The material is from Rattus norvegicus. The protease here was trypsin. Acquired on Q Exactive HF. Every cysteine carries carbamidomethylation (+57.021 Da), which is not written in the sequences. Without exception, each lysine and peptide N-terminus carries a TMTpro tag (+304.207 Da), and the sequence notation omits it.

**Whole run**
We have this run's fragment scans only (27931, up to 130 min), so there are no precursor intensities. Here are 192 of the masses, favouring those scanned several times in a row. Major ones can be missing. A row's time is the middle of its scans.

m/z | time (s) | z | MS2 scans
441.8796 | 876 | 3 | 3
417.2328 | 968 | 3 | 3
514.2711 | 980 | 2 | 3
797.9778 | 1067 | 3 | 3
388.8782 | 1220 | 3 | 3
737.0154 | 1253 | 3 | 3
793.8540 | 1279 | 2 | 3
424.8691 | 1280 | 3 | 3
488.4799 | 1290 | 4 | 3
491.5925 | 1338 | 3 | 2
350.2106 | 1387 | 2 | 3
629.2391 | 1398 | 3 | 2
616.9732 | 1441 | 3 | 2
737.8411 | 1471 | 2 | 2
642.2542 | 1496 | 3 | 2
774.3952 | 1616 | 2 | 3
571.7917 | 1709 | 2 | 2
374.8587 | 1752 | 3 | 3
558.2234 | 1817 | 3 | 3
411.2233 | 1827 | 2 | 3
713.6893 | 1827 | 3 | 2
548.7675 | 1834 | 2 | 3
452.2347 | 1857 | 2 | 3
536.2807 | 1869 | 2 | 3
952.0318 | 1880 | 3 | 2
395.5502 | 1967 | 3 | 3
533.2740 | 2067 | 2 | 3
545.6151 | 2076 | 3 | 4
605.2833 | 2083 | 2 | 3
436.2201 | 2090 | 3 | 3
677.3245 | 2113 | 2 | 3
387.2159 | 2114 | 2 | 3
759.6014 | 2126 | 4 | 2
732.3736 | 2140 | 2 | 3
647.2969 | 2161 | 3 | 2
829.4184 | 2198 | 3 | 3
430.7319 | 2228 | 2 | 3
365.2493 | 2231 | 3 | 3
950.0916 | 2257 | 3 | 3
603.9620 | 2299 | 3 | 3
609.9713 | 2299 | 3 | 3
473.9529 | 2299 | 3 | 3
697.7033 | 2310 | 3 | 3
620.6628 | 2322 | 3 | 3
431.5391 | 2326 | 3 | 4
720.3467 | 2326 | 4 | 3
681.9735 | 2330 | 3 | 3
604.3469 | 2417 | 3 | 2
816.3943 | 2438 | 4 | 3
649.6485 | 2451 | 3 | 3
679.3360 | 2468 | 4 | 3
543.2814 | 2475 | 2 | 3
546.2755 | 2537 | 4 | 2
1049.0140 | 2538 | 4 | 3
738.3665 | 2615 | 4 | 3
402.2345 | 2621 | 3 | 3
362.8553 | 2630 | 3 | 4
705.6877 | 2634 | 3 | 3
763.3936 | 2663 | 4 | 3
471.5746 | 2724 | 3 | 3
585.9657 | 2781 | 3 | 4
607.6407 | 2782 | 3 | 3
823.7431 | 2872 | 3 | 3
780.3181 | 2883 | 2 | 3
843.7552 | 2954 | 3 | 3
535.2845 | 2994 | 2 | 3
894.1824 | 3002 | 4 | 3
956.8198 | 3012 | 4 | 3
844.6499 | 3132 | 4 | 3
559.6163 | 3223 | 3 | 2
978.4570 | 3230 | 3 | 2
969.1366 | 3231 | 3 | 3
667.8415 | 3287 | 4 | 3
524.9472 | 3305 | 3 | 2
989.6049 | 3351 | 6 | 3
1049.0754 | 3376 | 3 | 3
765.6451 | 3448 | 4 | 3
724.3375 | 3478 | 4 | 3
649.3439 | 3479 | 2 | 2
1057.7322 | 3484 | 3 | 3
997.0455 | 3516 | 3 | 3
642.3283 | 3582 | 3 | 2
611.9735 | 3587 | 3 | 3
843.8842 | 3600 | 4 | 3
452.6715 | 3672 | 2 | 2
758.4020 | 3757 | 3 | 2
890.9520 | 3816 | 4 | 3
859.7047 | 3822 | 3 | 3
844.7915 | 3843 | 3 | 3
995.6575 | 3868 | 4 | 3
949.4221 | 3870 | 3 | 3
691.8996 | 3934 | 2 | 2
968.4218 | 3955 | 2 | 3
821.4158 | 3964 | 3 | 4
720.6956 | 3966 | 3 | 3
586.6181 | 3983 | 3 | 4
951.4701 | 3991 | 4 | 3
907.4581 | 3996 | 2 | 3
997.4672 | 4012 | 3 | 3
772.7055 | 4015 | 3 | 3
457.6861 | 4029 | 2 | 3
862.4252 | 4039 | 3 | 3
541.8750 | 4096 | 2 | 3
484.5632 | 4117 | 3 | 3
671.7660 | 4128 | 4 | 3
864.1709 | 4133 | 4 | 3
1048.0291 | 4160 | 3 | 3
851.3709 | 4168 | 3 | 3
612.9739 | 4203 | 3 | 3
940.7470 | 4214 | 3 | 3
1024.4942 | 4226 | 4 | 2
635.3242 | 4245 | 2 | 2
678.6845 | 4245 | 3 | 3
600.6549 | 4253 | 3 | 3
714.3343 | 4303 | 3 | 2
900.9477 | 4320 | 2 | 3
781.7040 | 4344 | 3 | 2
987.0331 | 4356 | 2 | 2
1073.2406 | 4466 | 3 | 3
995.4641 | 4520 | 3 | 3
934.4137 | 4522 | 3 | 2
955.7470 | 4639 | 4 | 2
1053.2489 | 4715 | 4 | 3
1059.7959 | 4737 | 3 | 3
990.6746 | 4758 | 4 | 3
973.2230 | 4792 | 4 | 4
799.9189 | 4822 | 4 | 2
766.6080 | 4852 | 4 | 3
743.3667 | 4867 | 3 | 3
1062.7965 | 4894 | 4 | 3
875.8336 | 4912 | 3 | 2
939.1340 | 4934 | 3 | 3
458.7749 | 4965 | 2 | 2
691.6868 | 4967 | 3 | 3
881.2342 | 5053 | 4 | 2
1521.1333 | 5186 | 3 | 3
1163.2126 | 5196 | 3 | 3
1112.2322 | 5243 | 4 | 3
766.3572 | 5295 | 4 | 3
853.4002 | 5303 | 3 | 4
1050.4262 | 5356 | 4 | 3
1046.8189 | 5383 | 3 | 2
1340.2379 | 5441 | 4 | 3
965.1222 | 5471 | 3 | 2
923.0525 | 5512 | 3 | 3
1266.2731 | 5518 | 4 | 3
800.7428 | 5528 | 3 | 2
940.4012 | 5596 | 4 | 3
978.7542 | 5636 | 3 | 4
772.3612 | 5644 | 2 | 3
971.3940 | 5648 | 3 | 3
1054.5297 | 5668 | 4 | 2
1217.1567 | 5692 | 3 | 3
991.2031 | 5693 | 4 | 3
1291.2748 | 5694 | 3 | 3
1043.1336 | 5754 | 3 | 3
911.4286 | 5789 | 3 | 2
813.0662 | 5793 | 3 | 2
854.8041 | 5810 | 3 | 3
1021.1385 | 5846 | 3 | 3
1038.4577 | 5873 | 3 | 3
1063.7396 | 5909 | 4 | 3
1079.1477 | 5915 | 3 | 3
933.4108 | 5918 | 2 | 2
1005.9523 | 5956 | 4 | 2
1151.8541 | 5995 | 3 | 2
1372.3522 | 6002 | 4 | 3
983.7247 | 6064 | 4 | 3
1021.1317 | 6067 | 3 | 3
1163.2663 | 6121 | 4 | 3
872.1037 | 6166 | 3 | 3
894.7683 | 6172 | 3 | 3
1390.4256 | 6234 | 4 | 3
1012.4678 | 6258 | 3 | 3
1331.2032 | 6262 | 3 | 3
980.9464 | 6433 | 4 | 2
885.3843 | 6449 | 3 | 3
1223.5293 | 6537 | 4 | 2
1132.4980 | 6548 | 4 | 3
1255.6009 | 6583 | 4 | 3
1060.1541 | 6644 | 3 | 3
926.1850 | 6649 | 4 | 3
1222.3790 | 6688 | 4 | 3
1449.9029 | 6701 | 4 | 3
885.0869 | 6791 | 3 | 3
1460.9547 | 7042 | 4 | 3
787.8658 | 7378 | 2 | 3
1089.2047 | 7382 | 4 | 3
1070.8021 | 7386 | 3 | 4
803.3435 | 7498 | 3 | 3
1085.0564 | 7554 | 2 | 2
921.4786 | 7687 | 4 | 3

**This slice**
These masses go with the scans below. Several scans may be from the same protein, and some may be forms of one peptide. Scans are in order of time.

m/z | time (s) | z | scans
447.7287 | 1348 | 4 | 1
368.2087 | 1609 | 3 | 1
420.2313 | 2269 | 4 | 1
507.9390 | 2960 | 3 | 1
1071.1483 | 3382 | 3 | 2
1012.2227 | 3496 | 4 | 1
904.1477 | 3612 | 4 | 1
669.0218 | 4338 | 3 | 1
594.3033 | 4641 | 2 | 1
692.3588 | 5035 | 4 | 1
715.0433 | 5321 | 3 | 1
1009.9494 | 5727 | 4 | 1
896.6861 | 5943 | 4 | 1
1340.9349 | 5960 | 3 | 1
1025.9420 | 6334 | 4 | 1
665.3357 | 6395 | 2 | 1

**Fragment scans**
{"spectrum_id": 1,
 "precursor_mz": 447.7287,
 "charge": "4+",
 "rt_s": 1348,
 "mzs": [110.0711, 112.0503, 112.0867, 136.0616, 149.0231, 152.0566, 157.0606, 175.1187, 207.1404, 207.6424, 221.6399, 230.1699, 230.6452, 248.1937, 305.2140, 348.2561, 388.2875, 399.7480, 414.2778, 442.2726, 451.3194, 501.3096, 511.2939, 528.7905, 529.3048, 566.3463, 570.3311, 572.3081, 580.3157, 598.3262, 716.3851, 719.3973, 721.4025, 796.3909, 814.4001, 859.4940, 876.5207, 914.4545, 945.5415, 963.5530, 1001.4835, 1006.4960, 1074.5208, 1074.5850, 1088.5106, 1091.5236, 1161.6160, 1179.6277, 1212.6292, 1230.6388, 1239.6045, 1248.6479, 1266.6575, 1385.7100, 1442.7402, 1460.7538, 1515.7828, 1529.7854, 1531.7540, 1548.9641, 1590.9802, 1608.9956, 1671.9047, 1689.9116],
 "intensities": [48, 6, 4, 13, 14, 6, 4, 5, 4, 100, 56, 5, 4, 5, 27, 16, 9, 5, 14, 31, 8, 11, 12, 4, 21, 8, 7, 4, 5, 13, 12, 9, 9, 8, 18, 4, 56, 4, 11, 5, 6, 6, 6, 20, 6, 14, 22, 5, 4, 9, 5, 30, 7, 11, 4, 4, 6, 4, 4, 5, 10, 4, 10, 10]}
Top hit: HSSES[+79.9663]PGRDK
Estimated probability: 80%
Alternative assignments: HSS[+79.9663]ESPGRDK, 20%
Peaks accounted for (first sequence):
451.32: y1
566.35: y2
876.52: y5
442.27: b1
221.64: b1^2
529.30: b2
859.49: y5-17
945.54: y6-98
1074.59: y7-98
1161.62: y8-98
1248.65: y9-98
511.29: b2-18
598.33: b3-18
814.40: b5-98
1239.60: b9-98
414.28: a1
501.31: a2
110.07: imm H
112.09: imm R-17
305.21: whole tag

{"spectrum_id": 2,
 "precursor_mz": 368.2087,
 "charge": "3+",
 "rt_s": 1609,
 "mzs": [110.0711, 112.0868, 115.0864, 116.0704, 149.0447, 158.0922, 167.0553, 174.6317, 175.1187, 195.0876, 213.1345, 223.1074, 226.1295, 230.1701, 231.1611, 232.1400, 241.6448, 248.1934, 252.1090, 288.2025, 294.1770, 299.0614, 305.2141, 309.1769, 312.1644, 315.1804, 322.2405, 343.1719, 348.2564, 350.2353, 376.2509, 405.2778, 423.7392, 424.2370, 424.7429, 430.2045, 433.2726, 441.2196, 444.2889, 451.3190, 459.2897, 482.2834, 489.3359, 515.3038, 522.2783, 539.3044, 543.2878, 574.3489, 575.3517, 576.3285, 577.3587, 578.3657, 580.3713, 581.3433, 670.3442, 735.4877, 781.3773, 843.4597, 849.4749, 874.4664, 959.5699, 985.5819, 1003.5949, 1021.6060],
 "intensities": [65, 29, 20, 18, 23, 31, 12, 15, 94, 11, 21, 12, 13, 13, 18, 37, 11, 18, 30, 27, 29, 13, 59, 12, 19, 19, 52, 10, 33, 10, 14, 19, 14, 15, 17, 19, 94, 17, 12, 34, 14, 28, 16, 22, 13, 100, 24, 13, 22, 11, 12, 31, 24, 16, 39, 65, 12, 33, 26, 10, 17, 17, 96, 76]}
Top hit: QMGGHLR
Estimated probability: 99%
Peaks accounted for:
175.12: y1
288.20: y2
213.13: y3^2
482.28: y4
241.64: y4^2
539.30: y5
670.34: y6
433.27: b1
158.09: y1-17
522.28: y5-17
405.28: a1
252.11: int GGH
110.07: imm H
112.09: imm R-17
305.21: whole tag

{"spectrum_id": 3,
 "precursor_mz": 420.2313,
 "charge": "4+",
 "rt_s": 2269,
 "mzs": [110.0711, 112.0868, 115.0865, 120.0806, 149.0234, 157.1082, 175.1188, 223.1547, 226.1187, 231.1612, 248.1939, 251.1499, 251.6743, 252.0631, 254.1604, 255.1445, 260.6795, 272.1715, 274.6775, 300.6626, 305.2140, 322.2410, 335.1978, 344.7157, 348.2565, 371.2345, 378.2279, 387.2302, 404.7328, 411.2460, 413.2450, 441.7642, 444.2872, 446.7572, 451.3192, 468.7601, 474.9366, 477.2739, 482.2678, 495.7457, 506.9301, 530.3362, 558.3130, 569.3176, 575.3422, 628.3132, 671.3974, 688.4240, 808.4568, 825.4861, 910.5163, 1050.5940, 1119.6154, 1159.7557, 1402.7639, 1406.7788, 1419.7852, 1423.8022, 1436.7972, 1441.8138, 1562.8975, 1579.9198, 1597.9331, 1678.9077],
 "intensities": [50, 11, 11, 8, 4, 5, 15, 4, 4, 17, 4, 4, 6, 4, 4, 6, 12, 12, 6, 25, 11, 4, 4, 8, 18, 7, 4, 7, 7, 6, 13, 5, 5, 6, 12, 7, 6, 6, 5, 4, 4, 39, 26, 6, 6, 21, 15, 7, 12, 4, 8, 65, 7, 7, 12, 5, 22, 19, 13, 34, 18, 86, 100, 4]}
Top hit: RS[+79.9663]PQHLFRPR
Estimated probability: 99%
Peaks accounted for:
175.12: y1
272.17: y2
575.34: y4
688.42: y5
344.72: y5^2
825.49: y6
413.25: y6^2
477.27: y7^2
1050.59: y8
231.16: b1^2
628.31: b2
495.75: b5^2
157.11: y1-18
254.16: y2-18
255.14: y2-17
411.25: y3-17
558.31: y4-17
671.40: y5-17
808.46: y6-17
404.73: y6-17^2
468.76: y7-17^2
1119.62: y9-98
530.34: b2-98
378.23: b4-98^2
446.76: b5-98^2
223.15: int HL-28
226.12: int PQ
251.15: int HL
110.07: imm H
112.09: imm R-17
120.08: imm F
305.21: whole tag

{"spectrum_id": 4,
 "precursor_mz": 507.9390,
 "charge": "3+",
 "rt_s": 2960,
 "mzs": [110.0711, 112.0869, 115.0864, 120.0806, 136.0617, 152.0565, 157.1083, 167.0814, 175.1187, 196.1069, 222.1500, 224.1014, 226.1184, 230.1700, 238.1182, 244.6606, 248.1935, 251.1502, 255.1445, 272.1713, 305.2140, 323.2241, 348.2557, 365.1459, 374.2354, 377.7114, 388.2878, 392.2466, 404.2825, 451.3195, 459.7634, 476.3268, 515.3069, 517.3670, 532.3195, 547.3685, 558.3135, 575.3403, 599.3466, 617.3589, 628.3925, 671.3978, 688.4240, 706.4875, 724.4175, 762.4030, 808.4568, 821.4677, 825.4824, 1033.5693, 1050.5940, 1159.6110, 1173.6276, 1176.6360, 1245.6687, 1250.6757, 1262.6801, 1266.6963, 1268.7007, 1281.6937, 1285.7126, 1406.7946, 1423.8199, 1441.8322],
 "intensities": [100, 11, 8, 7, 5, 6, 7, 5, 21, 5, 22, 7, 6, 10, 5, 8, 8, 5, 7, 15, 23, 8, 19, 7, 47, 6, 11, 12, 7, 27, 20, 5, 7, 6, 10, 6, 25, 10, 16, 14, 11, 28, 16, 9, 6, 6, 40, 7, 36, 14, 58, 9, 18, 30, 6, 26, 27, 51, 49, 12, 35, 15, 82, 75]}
Against scan 3, this peptide measures about 156.10 Da lighter. Shared peaks include scan 3's y1, y2, y4, y5, y6 and y8.
Top hit: S[+79.9663]PQHLFRPR
Estimated probability: 99%
Peaks accounted for:
175.12: y1
272.17: y2
575.34: y4
688.42: y5
825.48: y6
1050.59: y8
157.11: y1-18
255.14: y2-17
558.31: y4-17
671.40: y5-17
808.46: y6-17
1033.57: y8-17
599.35: b3-98
110.07: imm H
112.09: imm R-17
120.08: imm F
305.21: whole tag

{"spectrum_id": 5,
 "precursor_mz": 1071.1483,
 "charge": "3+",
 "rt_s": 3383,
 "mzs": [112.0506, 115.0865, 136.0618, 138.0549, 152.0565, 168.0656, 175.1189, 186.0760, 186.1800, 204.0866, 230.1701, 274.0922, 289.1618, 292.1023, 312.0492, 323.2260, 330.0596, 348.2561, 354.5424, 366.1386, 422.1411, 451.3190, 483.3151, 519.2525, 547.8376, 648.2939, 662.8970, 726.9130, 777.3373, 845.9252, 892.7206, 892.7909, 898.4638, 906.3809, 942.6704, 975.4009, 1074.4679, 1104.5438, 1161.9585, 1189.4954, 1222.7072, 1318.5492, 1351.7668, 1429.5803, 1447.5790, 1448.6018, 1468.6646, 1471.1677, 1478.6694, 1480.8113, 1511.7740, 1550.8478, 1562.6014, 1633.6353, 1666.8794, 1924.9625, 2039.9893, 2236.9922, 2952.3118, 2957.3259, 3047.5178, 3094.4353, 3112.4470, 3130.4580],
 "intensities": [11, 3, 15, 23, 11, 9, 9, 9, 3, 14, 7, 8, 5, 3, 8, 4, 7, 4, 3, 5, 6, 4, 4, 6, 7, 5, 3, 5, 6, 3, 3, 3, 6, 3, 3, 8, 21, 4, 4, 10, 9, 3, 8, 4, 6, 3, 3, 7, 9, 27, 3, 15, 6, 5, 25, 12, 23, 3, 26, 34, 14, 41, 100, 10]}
Top hit: KVEEEQEADEEDVS[+79.9663]EEETENR
Estimated probability: 99%
Peaks accounted for:
175.12: y1
289.16: y2
519.25: y4
648.29: y5
777.34: y6
906.38: y7
483.32: b3^2
547.84: b4^2
1351.77: b6
1480.81: b7
1666.88: b9
898.46: b10^2
1924.96: b11
2039.99: b12
975.40: y8-98
1074.47: y9-98
1189.50: y10-98
1318.55: y11-98
1447.58: y12-98
1562.60: y13-98
1633.64: y14-98
1104.54: b14-98^2

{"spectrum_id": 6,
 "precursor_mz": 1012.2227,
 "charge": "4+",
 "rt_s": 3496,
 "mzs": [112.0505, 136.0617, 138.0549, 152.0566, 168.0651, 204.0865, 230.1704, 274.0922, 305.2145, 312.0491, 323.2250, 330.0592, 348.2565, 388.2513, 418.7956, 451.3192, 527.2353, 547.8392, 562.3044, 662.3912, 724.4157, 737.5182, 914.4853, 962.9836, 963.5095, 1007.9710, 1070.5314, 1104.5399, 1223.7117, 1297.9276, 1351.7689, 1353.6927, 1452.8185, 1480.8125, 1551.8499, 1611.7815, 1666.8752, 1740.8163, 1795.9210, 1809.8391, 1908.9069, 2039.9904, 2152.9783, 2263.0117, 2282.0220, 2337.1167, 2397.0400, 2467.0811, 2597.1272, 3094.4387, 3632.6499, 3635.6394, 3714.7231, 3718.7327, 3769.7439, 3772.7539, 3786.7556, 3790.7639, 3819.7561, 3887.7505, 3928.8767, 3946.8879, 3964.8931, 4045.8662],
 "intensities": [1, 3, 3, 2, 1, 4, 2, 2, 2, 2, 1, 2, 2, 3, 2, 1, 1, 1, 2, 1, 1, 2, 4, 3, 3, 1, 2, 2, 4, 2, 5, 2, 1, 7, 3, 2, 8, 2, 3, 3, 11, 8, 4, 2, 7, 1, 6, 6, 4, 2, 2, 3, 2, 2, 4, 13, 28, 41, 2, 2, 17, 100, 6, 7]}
Compared with scan 5, this peptide measures about 834.44 Da heavier. The peaks in common include scan 5's b4^2, b6, b7, b9 and b12. Moved by the same mass: that scan's y4 to 1353.69 (y9 here), y6 to 1611.78 (y11 here), y7 to 1740.82 (y12 here).
Top hit: KVEEEQEADEEDVS[+79.9663]EEETENREGESK
Estimated probability: 99%
Peaks accounted for:
451.32: y1
724.42: y4
562.30: y7^2
1353.69: y9
1611.78: y11
1740.82: y12
737.52: b1
418.80: b2^2
547.84: b4^2
1223.71: b5
1351.77: b6
1480.81: b7
1551.85: b8
1666.88: b9
1795.92: b10
962.98: b11^2
2039.99: b12
1809.84: y13-98
1908.91: y14-98
2152.98: y16-98
2282.02: y17-98
2397.04: y18-98
2597.13: y20-98
1104.54: b14-98^2
2337.12: b15-98
1452.82: a7
1007.97: p-17^4
4045.87: p
305.21: whole tag

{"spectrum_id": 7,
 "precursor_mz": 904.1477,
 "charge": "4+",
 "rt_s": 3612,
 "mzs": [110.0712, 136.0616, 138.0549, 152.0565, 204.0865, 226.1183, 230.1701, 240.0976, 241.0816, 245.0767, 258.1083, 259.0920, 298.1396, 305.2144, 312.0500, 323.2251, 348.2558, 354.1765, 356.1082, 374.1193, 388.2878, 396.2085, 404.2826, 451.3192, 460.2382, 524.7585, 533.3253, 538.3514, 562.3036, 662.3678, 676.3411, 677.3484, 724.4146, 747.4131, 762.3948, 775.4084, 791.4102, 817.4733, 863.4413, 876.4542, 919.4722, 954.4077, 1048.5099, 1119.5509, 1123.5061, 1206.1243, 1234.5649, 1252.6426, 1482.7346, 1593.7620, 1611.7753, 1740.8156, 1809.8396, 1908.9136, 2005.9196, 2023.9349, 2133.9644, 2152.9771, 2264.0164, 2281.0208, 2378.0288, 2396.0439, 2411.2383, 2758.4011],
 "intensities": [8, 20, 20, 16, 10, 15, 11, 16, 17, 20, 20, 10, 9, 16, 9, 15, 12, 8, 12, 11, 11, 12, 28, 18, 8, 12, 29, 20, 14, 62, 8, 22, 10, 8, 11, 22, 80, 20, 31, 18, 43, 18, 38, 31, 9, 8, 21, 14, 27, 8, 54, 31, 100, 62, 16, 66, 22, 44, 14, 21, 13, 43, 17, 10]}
Compared with scan 6, the neutral mass is about 432.30 Da lighter. Recurring here: that scan's y1, y4, y7^2, y11 and y12. Moved by the same mass: scan 6's b5 to 791.41 (b4 here), b6 to 919.47 (b5 here), b7 to 1048.51 (b6 here), b8 to 1119.55 (b7 here), b9 to 1234.56 (b8 here).
Top hit: VEEEQEADEEDVS[+79.9663]EEETENREGESK
Estimated probability: 99%
Peaks accounted for:
451.32: y1
538.35: y2
724.41: y4
562.30: y7^2
1252.64: y8
677.35: y9^2
1482.73: y10
1611.78: y11
1740.82: y12
954.41: y13^2
404.28: b1
533.33: b2
662.37: b3
791.41: b4
919.47: b5
1048.51: b6
1119.55: b7
1234.56: b8
1593.76: y11-18
1809.84: y13-98
1908.91: y14-98
2023.93: y15-98
2152.98: y16-98
240.10: int EQ-18
241.08: int EE-18
245.08: int DE
258.11: int EQ
259.09: int EE
356.11: int DEE-18
374.12: int DEE
305.21: whole tag

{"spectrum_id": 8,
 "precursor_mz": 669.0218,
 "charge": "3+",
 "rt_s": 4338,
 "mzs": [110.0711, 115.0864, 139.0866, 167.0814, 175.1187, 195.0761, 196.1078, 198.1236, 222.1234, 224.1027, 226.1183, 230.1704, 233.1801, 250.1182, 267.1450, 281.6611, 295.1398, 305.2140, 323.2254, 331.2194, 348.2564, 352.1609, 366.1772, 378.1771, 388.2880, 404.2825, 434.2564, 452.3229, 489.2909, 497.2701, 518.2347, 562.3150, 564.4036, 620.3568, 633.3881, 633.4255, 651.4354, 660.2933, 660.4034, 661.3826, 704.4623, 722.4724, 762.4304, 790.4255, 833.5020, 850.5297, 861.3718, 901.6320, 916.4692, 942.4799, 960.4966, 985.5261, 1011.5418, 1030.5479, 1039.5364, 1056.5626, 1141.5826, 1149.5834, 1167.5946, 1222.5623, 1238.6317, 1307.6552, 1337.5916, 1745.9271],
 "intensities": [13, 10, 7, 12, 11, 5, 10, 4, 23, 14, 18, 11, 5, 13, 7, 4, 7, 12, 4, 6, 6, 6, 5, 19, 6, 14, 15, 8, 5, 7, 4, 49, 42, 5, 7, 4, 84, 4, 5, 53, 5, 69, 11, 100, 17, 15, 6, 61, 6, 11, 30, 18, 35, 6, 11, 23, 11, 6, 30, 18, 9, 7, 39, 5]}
Top hit: EQVETS[+79.9663]PQASLK
Estimated probability: 85%
Alternative assignments: EQVET[+79.9663]SPQASLK, 15%
Peaks accounted for (first sequence):
564.40: y2
651.44: y3
722.47: y4
850.53: y5
434.26: b1
562.32: b2
661.38: b3
790.43: b4
633.43: y3-18
704.46: y4-18
833.50: y5-17
960.50: b6-98
1337.59: b9-17
633.39: a3
762.43: a4
198.12: int PQ-28
226.12: int PQ
497.27: int PQASL
305.21: whole tag

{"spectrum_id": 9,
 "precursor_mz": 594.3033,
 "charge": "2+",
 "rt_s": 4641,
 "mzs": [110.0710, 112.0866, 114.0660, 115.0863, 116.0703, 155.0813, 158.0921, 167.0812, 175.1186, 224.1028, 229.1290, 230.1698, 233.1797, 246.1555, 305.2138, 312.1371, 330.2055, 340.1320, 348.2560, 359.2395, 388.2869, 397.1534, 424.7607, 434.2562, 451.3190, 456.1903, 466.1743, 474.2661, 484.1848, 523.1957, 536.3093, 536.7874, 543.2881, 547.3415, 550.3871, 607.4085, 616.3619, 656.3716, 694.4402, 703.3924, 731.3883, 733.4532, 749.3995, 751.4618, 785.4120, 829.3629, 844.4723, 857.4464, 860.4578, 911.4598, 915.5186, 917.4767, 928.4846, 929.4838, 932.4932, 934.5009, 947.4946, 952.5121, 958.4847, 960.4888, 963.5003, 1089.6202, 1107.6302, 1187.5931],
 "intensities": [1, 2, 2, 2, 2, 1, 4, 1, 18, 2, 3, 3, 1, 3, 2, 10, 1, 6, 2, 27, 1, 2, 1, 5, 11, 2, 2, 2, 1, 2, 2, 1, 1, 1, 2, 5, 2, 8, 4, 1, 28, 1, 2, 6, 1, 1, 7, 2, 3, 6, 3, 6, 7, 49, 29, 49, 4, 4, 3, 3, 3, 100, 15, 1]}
Top hit: ELS[+79.9663]DLAR
Estimated probability: 99%
Peaks accounted for:
175.12: y1
246.16: y2
359.24: y3
474.27: y4
434.26: b1
547.34: b2
829.36: b4
158.09: y1-17
229.13: y2-17
543.29: y5-98
656.37: y6-98
616.36: b3-98
731.39: b4-98
844.47: b5-98
1187.59: p
112.09: imm R-17
305.21: whole tag

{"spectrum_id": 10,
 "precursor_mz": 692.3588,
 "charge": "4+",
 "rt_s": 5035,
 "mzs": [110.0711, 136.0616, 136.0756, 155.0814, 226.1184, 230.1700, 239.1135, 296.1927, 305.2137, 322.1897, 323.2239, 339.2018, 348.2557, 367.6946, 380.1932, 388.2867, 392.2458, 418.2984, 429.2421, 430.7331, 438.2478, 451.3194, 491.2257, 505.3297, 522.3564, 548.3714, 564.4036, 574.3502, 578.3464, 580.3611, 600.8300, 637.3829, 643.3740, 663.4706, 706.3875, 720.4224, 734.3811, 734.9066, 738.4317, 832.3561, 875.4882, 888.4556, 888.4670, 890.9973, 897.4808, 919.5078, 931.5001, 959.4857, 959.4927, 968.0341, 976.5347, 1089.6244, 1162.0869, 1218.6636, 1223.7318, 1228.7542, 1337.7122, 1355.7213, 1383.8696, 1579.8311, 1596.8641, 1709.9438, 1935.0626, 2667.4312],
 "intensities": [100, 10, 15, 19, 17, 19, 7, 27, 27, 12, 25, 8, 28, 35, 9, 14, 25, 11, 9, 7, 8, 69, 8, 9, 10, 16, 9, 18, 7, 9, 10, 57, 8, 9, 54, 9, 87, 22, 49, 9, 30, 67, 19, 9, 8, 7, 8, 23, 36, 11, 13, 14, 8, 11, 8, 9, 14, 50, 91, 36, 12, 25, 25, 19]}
Top hit: SLS[+79.9663]CPGALQLHELTHTGEK
Estimated probability: 99%
Peaks accounted for:
451.32: y1
580.36: y2
637.38: y3
738.43: y4
875.49: y5
438.25: y5^2
976.53: y6
1089.62: y7
1218.66: y8
1355.72: y9
734.91: y10^2
1596.86: y11
1709.94: y12
891.00: y13^2
919.51: y14^2
1935.06: y15
968.03: y15^2
392.25: b1
505.33: b2
832.36: b4
720.42: y4-18
429.24: y5-18^2
600.83: y8-18^2
1337.71: y9-18
574.35: b3-98
734.38: b4-98
888.46: b6-98
959.49: b7-98
1579.83: b12-98
897.48: b14-98^2
155.08: int PG
226.12: int PGA
239.11: int TH
339.20: int PGAL
380.19: int LHE
110.07: imm H
305.21: whole tag

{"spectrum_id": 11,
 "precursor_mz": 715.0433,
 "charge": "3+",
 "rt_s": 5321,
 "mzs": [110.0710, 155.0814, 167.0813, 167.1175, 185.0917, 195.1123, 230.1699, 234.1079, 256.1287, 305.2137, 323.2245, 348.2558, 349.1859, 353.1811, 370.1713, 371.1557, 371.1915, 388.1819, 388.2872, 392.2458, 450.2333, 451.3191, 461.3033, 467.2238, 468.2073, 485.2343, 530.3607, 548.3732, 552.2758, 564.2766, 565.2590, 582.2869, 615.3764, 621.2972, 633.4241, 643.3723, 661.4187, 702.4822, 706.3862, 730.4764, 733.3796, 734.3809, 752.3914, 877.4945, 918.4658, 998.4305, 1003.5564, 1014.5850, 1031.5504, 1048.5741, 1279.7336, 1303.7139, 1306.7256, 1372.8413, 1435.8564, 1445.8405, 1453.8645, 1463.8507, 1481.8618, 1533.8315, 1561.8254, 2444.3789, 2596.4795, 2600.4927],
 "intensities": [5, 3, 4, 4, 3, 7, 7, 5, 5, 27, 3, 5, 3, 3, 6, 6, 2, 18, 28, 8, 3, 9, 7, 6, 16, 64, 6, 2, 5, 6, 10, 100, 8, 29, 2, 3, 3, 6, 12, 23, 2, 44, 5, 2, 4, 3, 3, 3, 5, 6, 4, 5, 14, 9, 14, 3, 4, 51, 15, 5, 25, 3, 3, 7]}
Top hit: SCSIPS[+79.9663]IKPPPGTN
Estimated probability: 60%
Alternative assignments: SCS[+79.9663]IPSIKPPPGTN, 35%
Peaks accounted for (first sequence):
234.11: y2
388.18: y4
485.23: y5
582.29: y6
1014.59: y7
392.25: b1
552.28: b2
752.39: b4
1561.83: b8
370.17: y4-18
371.16: y4-17
467.22: y5-18
468.21: y5-17
564.28: y6-18
565.26: y6-17
621.30: b3-18
734.38: b4-18
918.47: b6-98
998.43: b6-18
1031.55: b7-98
1463.85: b8-98
1533.83: a8
155.08: int PG
167.12: int PP-28
195.11: int PP
256.13: int PGT
349.19: int PPPG
353.18: int PPGT
450.23: int PPPGT
530.36: int KP
305.21: whole tag

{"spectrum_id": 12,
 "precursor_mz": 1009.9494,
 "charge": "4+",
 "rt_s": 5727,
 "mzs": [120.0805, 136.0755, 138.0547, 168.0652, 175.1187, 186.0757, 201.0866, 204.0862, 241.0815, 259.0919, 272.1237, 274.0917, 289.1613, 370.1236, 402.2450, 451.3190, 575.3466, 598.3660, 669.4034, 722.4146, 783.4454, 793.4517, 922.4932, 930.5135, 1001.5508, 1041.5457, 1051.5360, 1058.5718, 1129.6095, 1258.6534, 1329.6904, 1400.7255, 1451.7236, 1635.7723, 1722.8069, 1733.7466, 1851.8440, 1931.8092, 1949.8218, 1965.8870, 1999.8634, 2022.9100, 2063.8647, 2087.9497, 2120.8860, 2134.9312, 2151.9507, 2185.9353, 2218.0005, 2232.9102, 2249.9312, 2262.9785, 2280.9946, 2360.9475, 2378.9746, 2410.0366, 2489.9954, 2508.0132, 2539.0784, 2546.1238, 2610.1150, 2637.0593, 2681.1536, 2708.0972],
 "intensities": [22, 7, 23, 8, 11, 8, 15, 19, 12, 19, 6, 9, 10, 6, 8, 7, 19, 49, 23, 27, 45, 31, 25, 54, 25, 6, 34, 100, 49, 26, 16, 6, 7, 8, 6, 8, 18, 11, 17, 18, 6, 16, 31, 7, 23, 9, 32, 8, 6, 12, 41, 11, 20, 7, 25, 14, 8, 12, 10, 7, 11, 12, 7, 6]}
Top hit: GVNFAEEPM[+15.9949]RS[+79.9663]DSENGEEEEAAEAGAFNAPVINR
Estimated probability: 85%
Alternative assignments: GVNFAEEPM[+15.9949]RSDS[+79.9663]ENGEEEEAAEAGAFNAPVINR, 15%
Peaks accounted for (first sequence):
175.12: y1
289.16: y2
402.25: y3
598.37: y5
669.40: y6
783.45: y7
930.51: y8
1001.55: y9
1058.57: y10
1129.61: y11
1258.65: y12
1329.69: y13
1400.73: y14
2087.95: y20
575.35: b3
722.41: b4
793.45: b5
922.49: b6
1051.54: b7
1451.72: b10
1733.75: b12
1949.82: b14
2063.86: b15
2120.89: b16
2249.93: b17
2378.97: b18
2508.01: b19
2637.06: b20
2708.10: b21
1041.55: y10-17
1635.77: b12-98
1722.81: b13-98
1851.84: b14-98
1965.89: b15-98
1999.86: b15-64
2022.91: b16-98
2151.95: b17-98
2185.94: b17-64
2232.91: b17-17
2280.99: b18-98
2360.95: b18-18
2410.04: b19-98
2490.00: b19-18
2539.08: b20-98
2610.12: b21-98
2681.15: b22-98
201.09: int AE
241.08: int EE-18
259.09: int EE
272.12: int EAA
120.08: imm F

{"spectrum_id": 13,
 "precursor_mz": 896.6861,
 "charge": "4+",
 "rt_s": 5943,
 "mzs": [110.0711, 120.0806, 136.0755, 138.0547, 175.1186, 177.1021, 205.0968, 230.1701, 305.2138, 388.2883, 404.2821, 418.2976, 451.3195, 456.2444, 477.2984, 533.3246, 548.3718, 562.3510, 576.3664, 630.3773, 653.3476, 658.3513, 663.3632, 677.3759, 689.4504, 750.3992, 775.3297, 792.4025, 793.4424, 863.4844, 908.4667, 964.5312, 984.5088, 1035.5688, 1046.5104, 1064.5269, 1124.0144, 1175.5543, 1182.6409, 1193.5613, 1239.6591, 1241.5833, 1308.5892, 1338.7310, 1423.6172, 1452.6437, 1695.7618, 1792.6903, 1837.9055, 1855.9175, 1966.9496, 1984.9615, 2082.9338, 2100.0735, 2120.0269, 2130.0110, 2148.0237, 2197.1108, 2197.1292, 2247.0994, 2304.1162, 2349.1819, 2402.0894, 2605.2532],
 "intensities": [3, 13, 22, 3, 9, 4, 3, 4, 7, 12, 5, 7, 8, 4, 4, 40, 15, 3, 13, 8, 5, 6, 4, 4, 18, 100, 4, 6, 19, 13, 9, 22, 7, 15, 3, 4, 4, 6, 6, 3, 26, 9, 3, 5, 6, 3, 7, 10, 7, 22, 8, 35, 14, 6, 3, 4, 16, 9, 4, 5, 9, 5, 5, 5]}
Top hit: LDPYDS[+79.9663]SEDDKEYVGFATLPNQVHR
Estimated probability: 55%
Alternative assignments: LDPYDSS[+79.9663]EDDKEYVGFATLPNQVHR, 40%
Peaks accounted for (first sequence):
175.12: y1
653.35: y5
750.40: y6
863.48: y7
964.53: y8
1035.57: y9
1182.64: y10
1239.66: y11
1338.73: y12
418.30: b1
533.32: b2
630.38: b3
793.44: b4
908.47: b5
2082.93: b12
2402.09: b15
1064.53: b7-98
1193.56: b8-98
1308.59: b9-98
1423.62: b10-98
1855.92: b11-98
1984.96: b12-98
2148.02: b13-98
2247.10: b14-98
2304.12: b15-98
177.10: int GF-28
205.10: int GF
562.35: int KE
663.36: int DDK
677.38: int DKE
792.40: int EDDK
110.07: imm H
120.08: imm F
136.08: imm Y
305.21: whole tag

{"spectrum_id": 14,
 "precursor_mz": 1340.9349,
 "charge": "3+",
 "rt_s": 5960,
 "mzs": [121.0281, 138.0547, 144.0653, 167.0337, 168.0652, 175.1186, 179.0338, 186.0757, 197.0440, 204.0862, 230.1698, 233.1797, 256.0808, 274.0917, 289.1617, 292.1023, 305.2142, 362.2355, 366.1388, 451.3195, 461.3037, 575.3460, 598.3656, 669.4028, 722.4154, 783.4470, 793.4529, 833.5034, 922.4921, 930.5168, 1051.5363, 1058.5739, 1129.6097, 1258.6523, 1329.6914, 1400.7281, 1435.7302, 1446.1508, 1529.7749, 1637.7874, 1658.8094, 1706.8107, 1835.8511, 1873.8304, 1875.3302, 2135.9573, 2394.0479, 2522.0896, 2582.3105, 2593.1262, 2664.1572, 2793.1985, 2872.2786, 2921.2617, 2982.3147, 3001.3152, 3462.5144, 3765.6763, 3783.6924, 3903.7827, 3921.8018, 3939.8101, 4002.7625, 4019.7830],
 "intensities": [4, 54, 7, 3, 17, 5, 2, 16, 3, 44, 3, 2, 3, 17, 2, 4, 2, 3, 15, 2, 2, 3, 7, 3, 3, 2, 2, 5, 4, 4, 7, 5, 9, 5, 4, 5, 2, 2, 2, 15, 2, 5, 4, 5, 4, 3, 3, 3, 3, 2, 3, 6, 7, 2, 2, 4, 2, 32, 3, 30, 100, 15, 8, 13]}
Compared with scan 12, the neutral mass is about 15.99 Da lighter. The peaks in common include scan 12's y6, y7, y8, y10, y11, y12, y13 and y14. Moved by the same mass: that scan's b10 to 1435.73.
Top hit: GVNFAEEPMRSDS[+79.9663]ENGEEEEAAEAGAFNAPVINR
Estimated probability: 95%
Peaks accounted for:
175.12: y1
289.16: y2
598.37: y5
669.40: y6
783.45: y7
930.52: y8
1058.57: y10
1129.61: y11
1258.65: y12
1329.69: y13
1400.73: y14
1529.77: y15
1658.81: y16
362.24: b1
461.30: b2
575.35: b3
722.42: b4
793.45: b5
922.49: b6
1051.54: b7
1435.73: b10
1637.79: b12
2872.28: y27-98
3001.32: y28-98
3462.51: y32-98
1706.81: b13-98
1835.85: b14-98
2135.96: b17-98
2394.05: b19-98
305.21: whole tag

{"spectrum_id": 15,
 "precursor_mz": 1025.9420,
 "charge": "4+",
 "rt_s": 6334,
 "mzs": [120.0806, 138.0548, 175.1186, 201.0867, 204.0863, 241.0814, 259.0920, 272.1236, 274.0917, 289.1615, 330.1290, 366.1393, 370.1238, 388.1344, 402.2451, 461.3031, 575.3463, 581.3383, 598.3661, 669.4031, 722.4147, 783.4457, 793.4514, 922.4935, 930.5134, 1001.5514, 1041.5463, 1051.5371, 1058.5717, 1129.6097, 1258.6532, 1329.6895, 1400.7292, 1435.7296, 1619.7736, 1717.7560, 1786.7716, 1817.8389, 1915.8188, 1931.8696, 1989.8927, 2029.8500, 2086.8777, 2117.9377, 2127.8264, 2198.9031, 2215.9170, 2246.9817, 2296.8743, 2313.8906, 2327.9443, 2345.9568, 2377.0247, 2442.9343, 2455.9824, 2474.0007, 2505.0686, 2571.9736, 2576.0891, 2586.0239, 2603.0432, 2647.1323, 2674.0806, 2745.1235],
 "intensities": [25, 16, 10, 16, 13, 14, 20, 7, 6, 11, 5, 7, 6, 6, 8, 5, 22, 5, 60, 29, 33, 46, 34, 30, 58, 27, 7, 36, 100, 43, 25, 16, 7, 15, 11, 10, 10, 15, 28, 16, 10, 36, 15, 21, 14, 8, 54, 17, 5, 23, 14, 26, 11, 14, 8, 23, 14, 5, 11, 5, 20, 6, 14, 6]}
Relative to scan 14, this peptide measures about 79.96 Da heavier. Shared peaks include that scan's y6, y7, y8, y10, y11, y12, y13 and y14. Moved by the same mass: scan 14's b12 to 1717.76.
Top hit: GVNFAEEPMRS[+79.9663]DS[+79.9663]ENGEEEEAAEAGAFNAPVINR
Estimated probability: 99%
Peaks accounted for:
175.12: y1
289.16: y2
402.25: y3
598.37: y5
669.40: y6
783.45: y7
930.51: y8
1001.55: y9
1058.57: y10
1129.61: y11
1258.65: y12
1329.69: y13
1400.73: y14
461.30: b2
575.35: b3
722.41: b4
793.45: b5
922.49: b6
1051.54: b7
1435.73: b10
1717.76: b12
2127.83: b15
2313.89: b17
2442.93: b18
2571.97: b19
581.34: y5-17
1041.55: y10-17
1619.77: b12-98
1786.77: b13-98
1915.82: b14-98
2029.85: b15-98
2086.88: b16-98
2215.92: b17-98
2296.87: b17-17
2474.00: b19-98
2603.04: b20-98
2674.08: b21-98
2745.12: b22-98
201.09: int AE
241.08: int EE-18
259.09: int EE
272.12: int EAA
330.13: int AEE
370.12: int EEE-18
388.13: int EEE
120.08: imm F

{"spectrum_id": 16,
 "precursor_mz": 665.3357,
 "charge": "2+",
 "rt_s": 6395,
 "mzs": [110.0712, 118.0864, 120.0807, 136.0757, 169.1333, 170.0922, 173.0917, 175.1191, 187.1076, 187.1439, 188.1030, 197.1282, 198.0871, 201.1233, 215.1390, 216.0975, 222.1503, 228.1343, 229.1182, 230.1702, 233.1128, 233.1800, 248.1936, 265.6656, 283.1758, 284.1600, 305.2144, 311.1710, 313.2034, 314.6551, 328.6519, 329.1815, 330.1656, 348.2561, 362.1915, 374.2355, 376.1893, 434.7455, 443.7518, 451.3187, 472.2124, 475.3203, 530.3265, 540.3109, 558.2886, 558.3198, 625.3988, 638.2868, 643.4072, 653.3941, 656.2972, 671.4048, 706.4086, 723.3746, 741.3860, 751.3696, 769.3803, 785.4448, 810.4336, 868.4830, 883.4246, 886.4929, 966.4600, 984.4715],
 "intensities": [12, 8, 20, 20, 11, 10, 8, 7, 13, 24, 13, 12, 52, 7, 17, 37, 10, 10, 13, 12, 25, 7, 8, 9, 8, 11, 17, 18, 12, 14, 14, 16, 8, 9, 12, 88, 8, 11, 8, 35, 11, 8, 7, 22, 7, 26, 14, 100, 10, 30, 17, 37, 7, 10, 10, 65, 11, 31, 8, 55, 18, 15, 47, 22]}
Top hit: S[+79.9663]PSINTIDV
Estimated probability: 99%
Peaks accounted for:
118.09: y1
233.11: y2
472.21: b1
656.30: b3
769.38: b4
883.42: b5
984.47: b6
558.32: b3-98
638.29: b3-18
671.40: b4-98
751.37: b4-18
785.44: b5-98
886.49: b6-98
966.46: b6-18
741.39: a4
311.17: int INT-18
329.18: int INT
330.17: int TID
305.21: whole tag

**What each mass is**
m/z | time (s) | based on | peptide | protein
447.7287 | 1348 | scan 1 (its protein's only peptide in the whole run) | HSSES[+79.9663]PGRDK (site uncertain) | Tyrosine-protein kinase (Q2PYT3) (rests on one peptide)
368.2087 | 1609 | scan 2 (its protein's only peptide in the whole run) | QMGGHLR | Tecpr1 (rests on one peptide)
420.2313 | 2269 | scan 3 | RS[+79.9663]PQHLFRPR | Adcy2
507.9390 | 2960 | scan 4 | S[+79.9663]PQHLFRPR | Adcy2
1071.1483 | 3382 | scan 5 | KVEEEQEADEEDVS[+79.9663]EEETENR | Tmx1
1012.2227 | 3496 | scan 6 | KVEEEQEADEEDVS[+79.9663]EEETENREGESK | Tmx1
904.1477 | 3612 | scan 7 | VEEEQEADEEDVS[+79.9663]EEETENREGESK | Tmx1
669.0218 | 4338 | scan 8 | EQVETS[+79.9663]PQASLK (site uncertain) | Nsd3
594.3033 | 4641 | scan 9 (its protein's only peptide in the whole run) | ELS[+79.9663]DLAR | Ube2d3 (rests on one peptide)
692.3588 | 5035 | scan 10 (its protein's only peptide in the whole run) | SLS[+79.9663]CPGALQLHELTHTGEK | Zfp619l1 (rests on one peptide)
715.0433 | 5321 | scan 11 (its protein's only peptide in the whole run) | SCSIPS[+79.9663]IKPPPGTN (site uncertain) | Krt222 (rests on one peptide)
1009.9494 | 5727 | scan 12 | GVNFAEEPM[+15.9949]RS[+79.9663]DSENGEEEEAAEAGAFNAPVINR (site uncertain) | Prkar2b
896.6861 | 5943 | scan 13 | LDPYDS[+79.9663]SEDDKEYVGFATLPNQVHR (site uncertain) | Septin4
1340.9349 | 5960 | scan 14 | GVNFAEEPMRSDS[+79.9663]ENGEEEEAAEAGAFNAPVINR | Prkar2b
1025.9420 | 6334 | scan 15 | GVNFAEEPMRS[+79.9663]DS[+79.9663]ENGEEEEAAEAGAFNAPVINR | Prkar2b
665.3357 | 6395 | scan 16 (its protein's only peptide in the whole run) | S[+79.9663]PSINTIDV | Fndc4 (rests on one peptide)

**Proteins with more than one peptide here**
- Scans 3 and 4: 2 peptides of Adenylate cyclase type 2 (Adcy2, P26769). These scans cover residues 470-479 of its 1090 residues.
- Scans 5, 6 and 7: 3 peptides of Thioredoxin-related transmembrane protein 1 (Tmx1, A0A8I6A1Z5). These scans cover residues 302-327 of its 348 residues.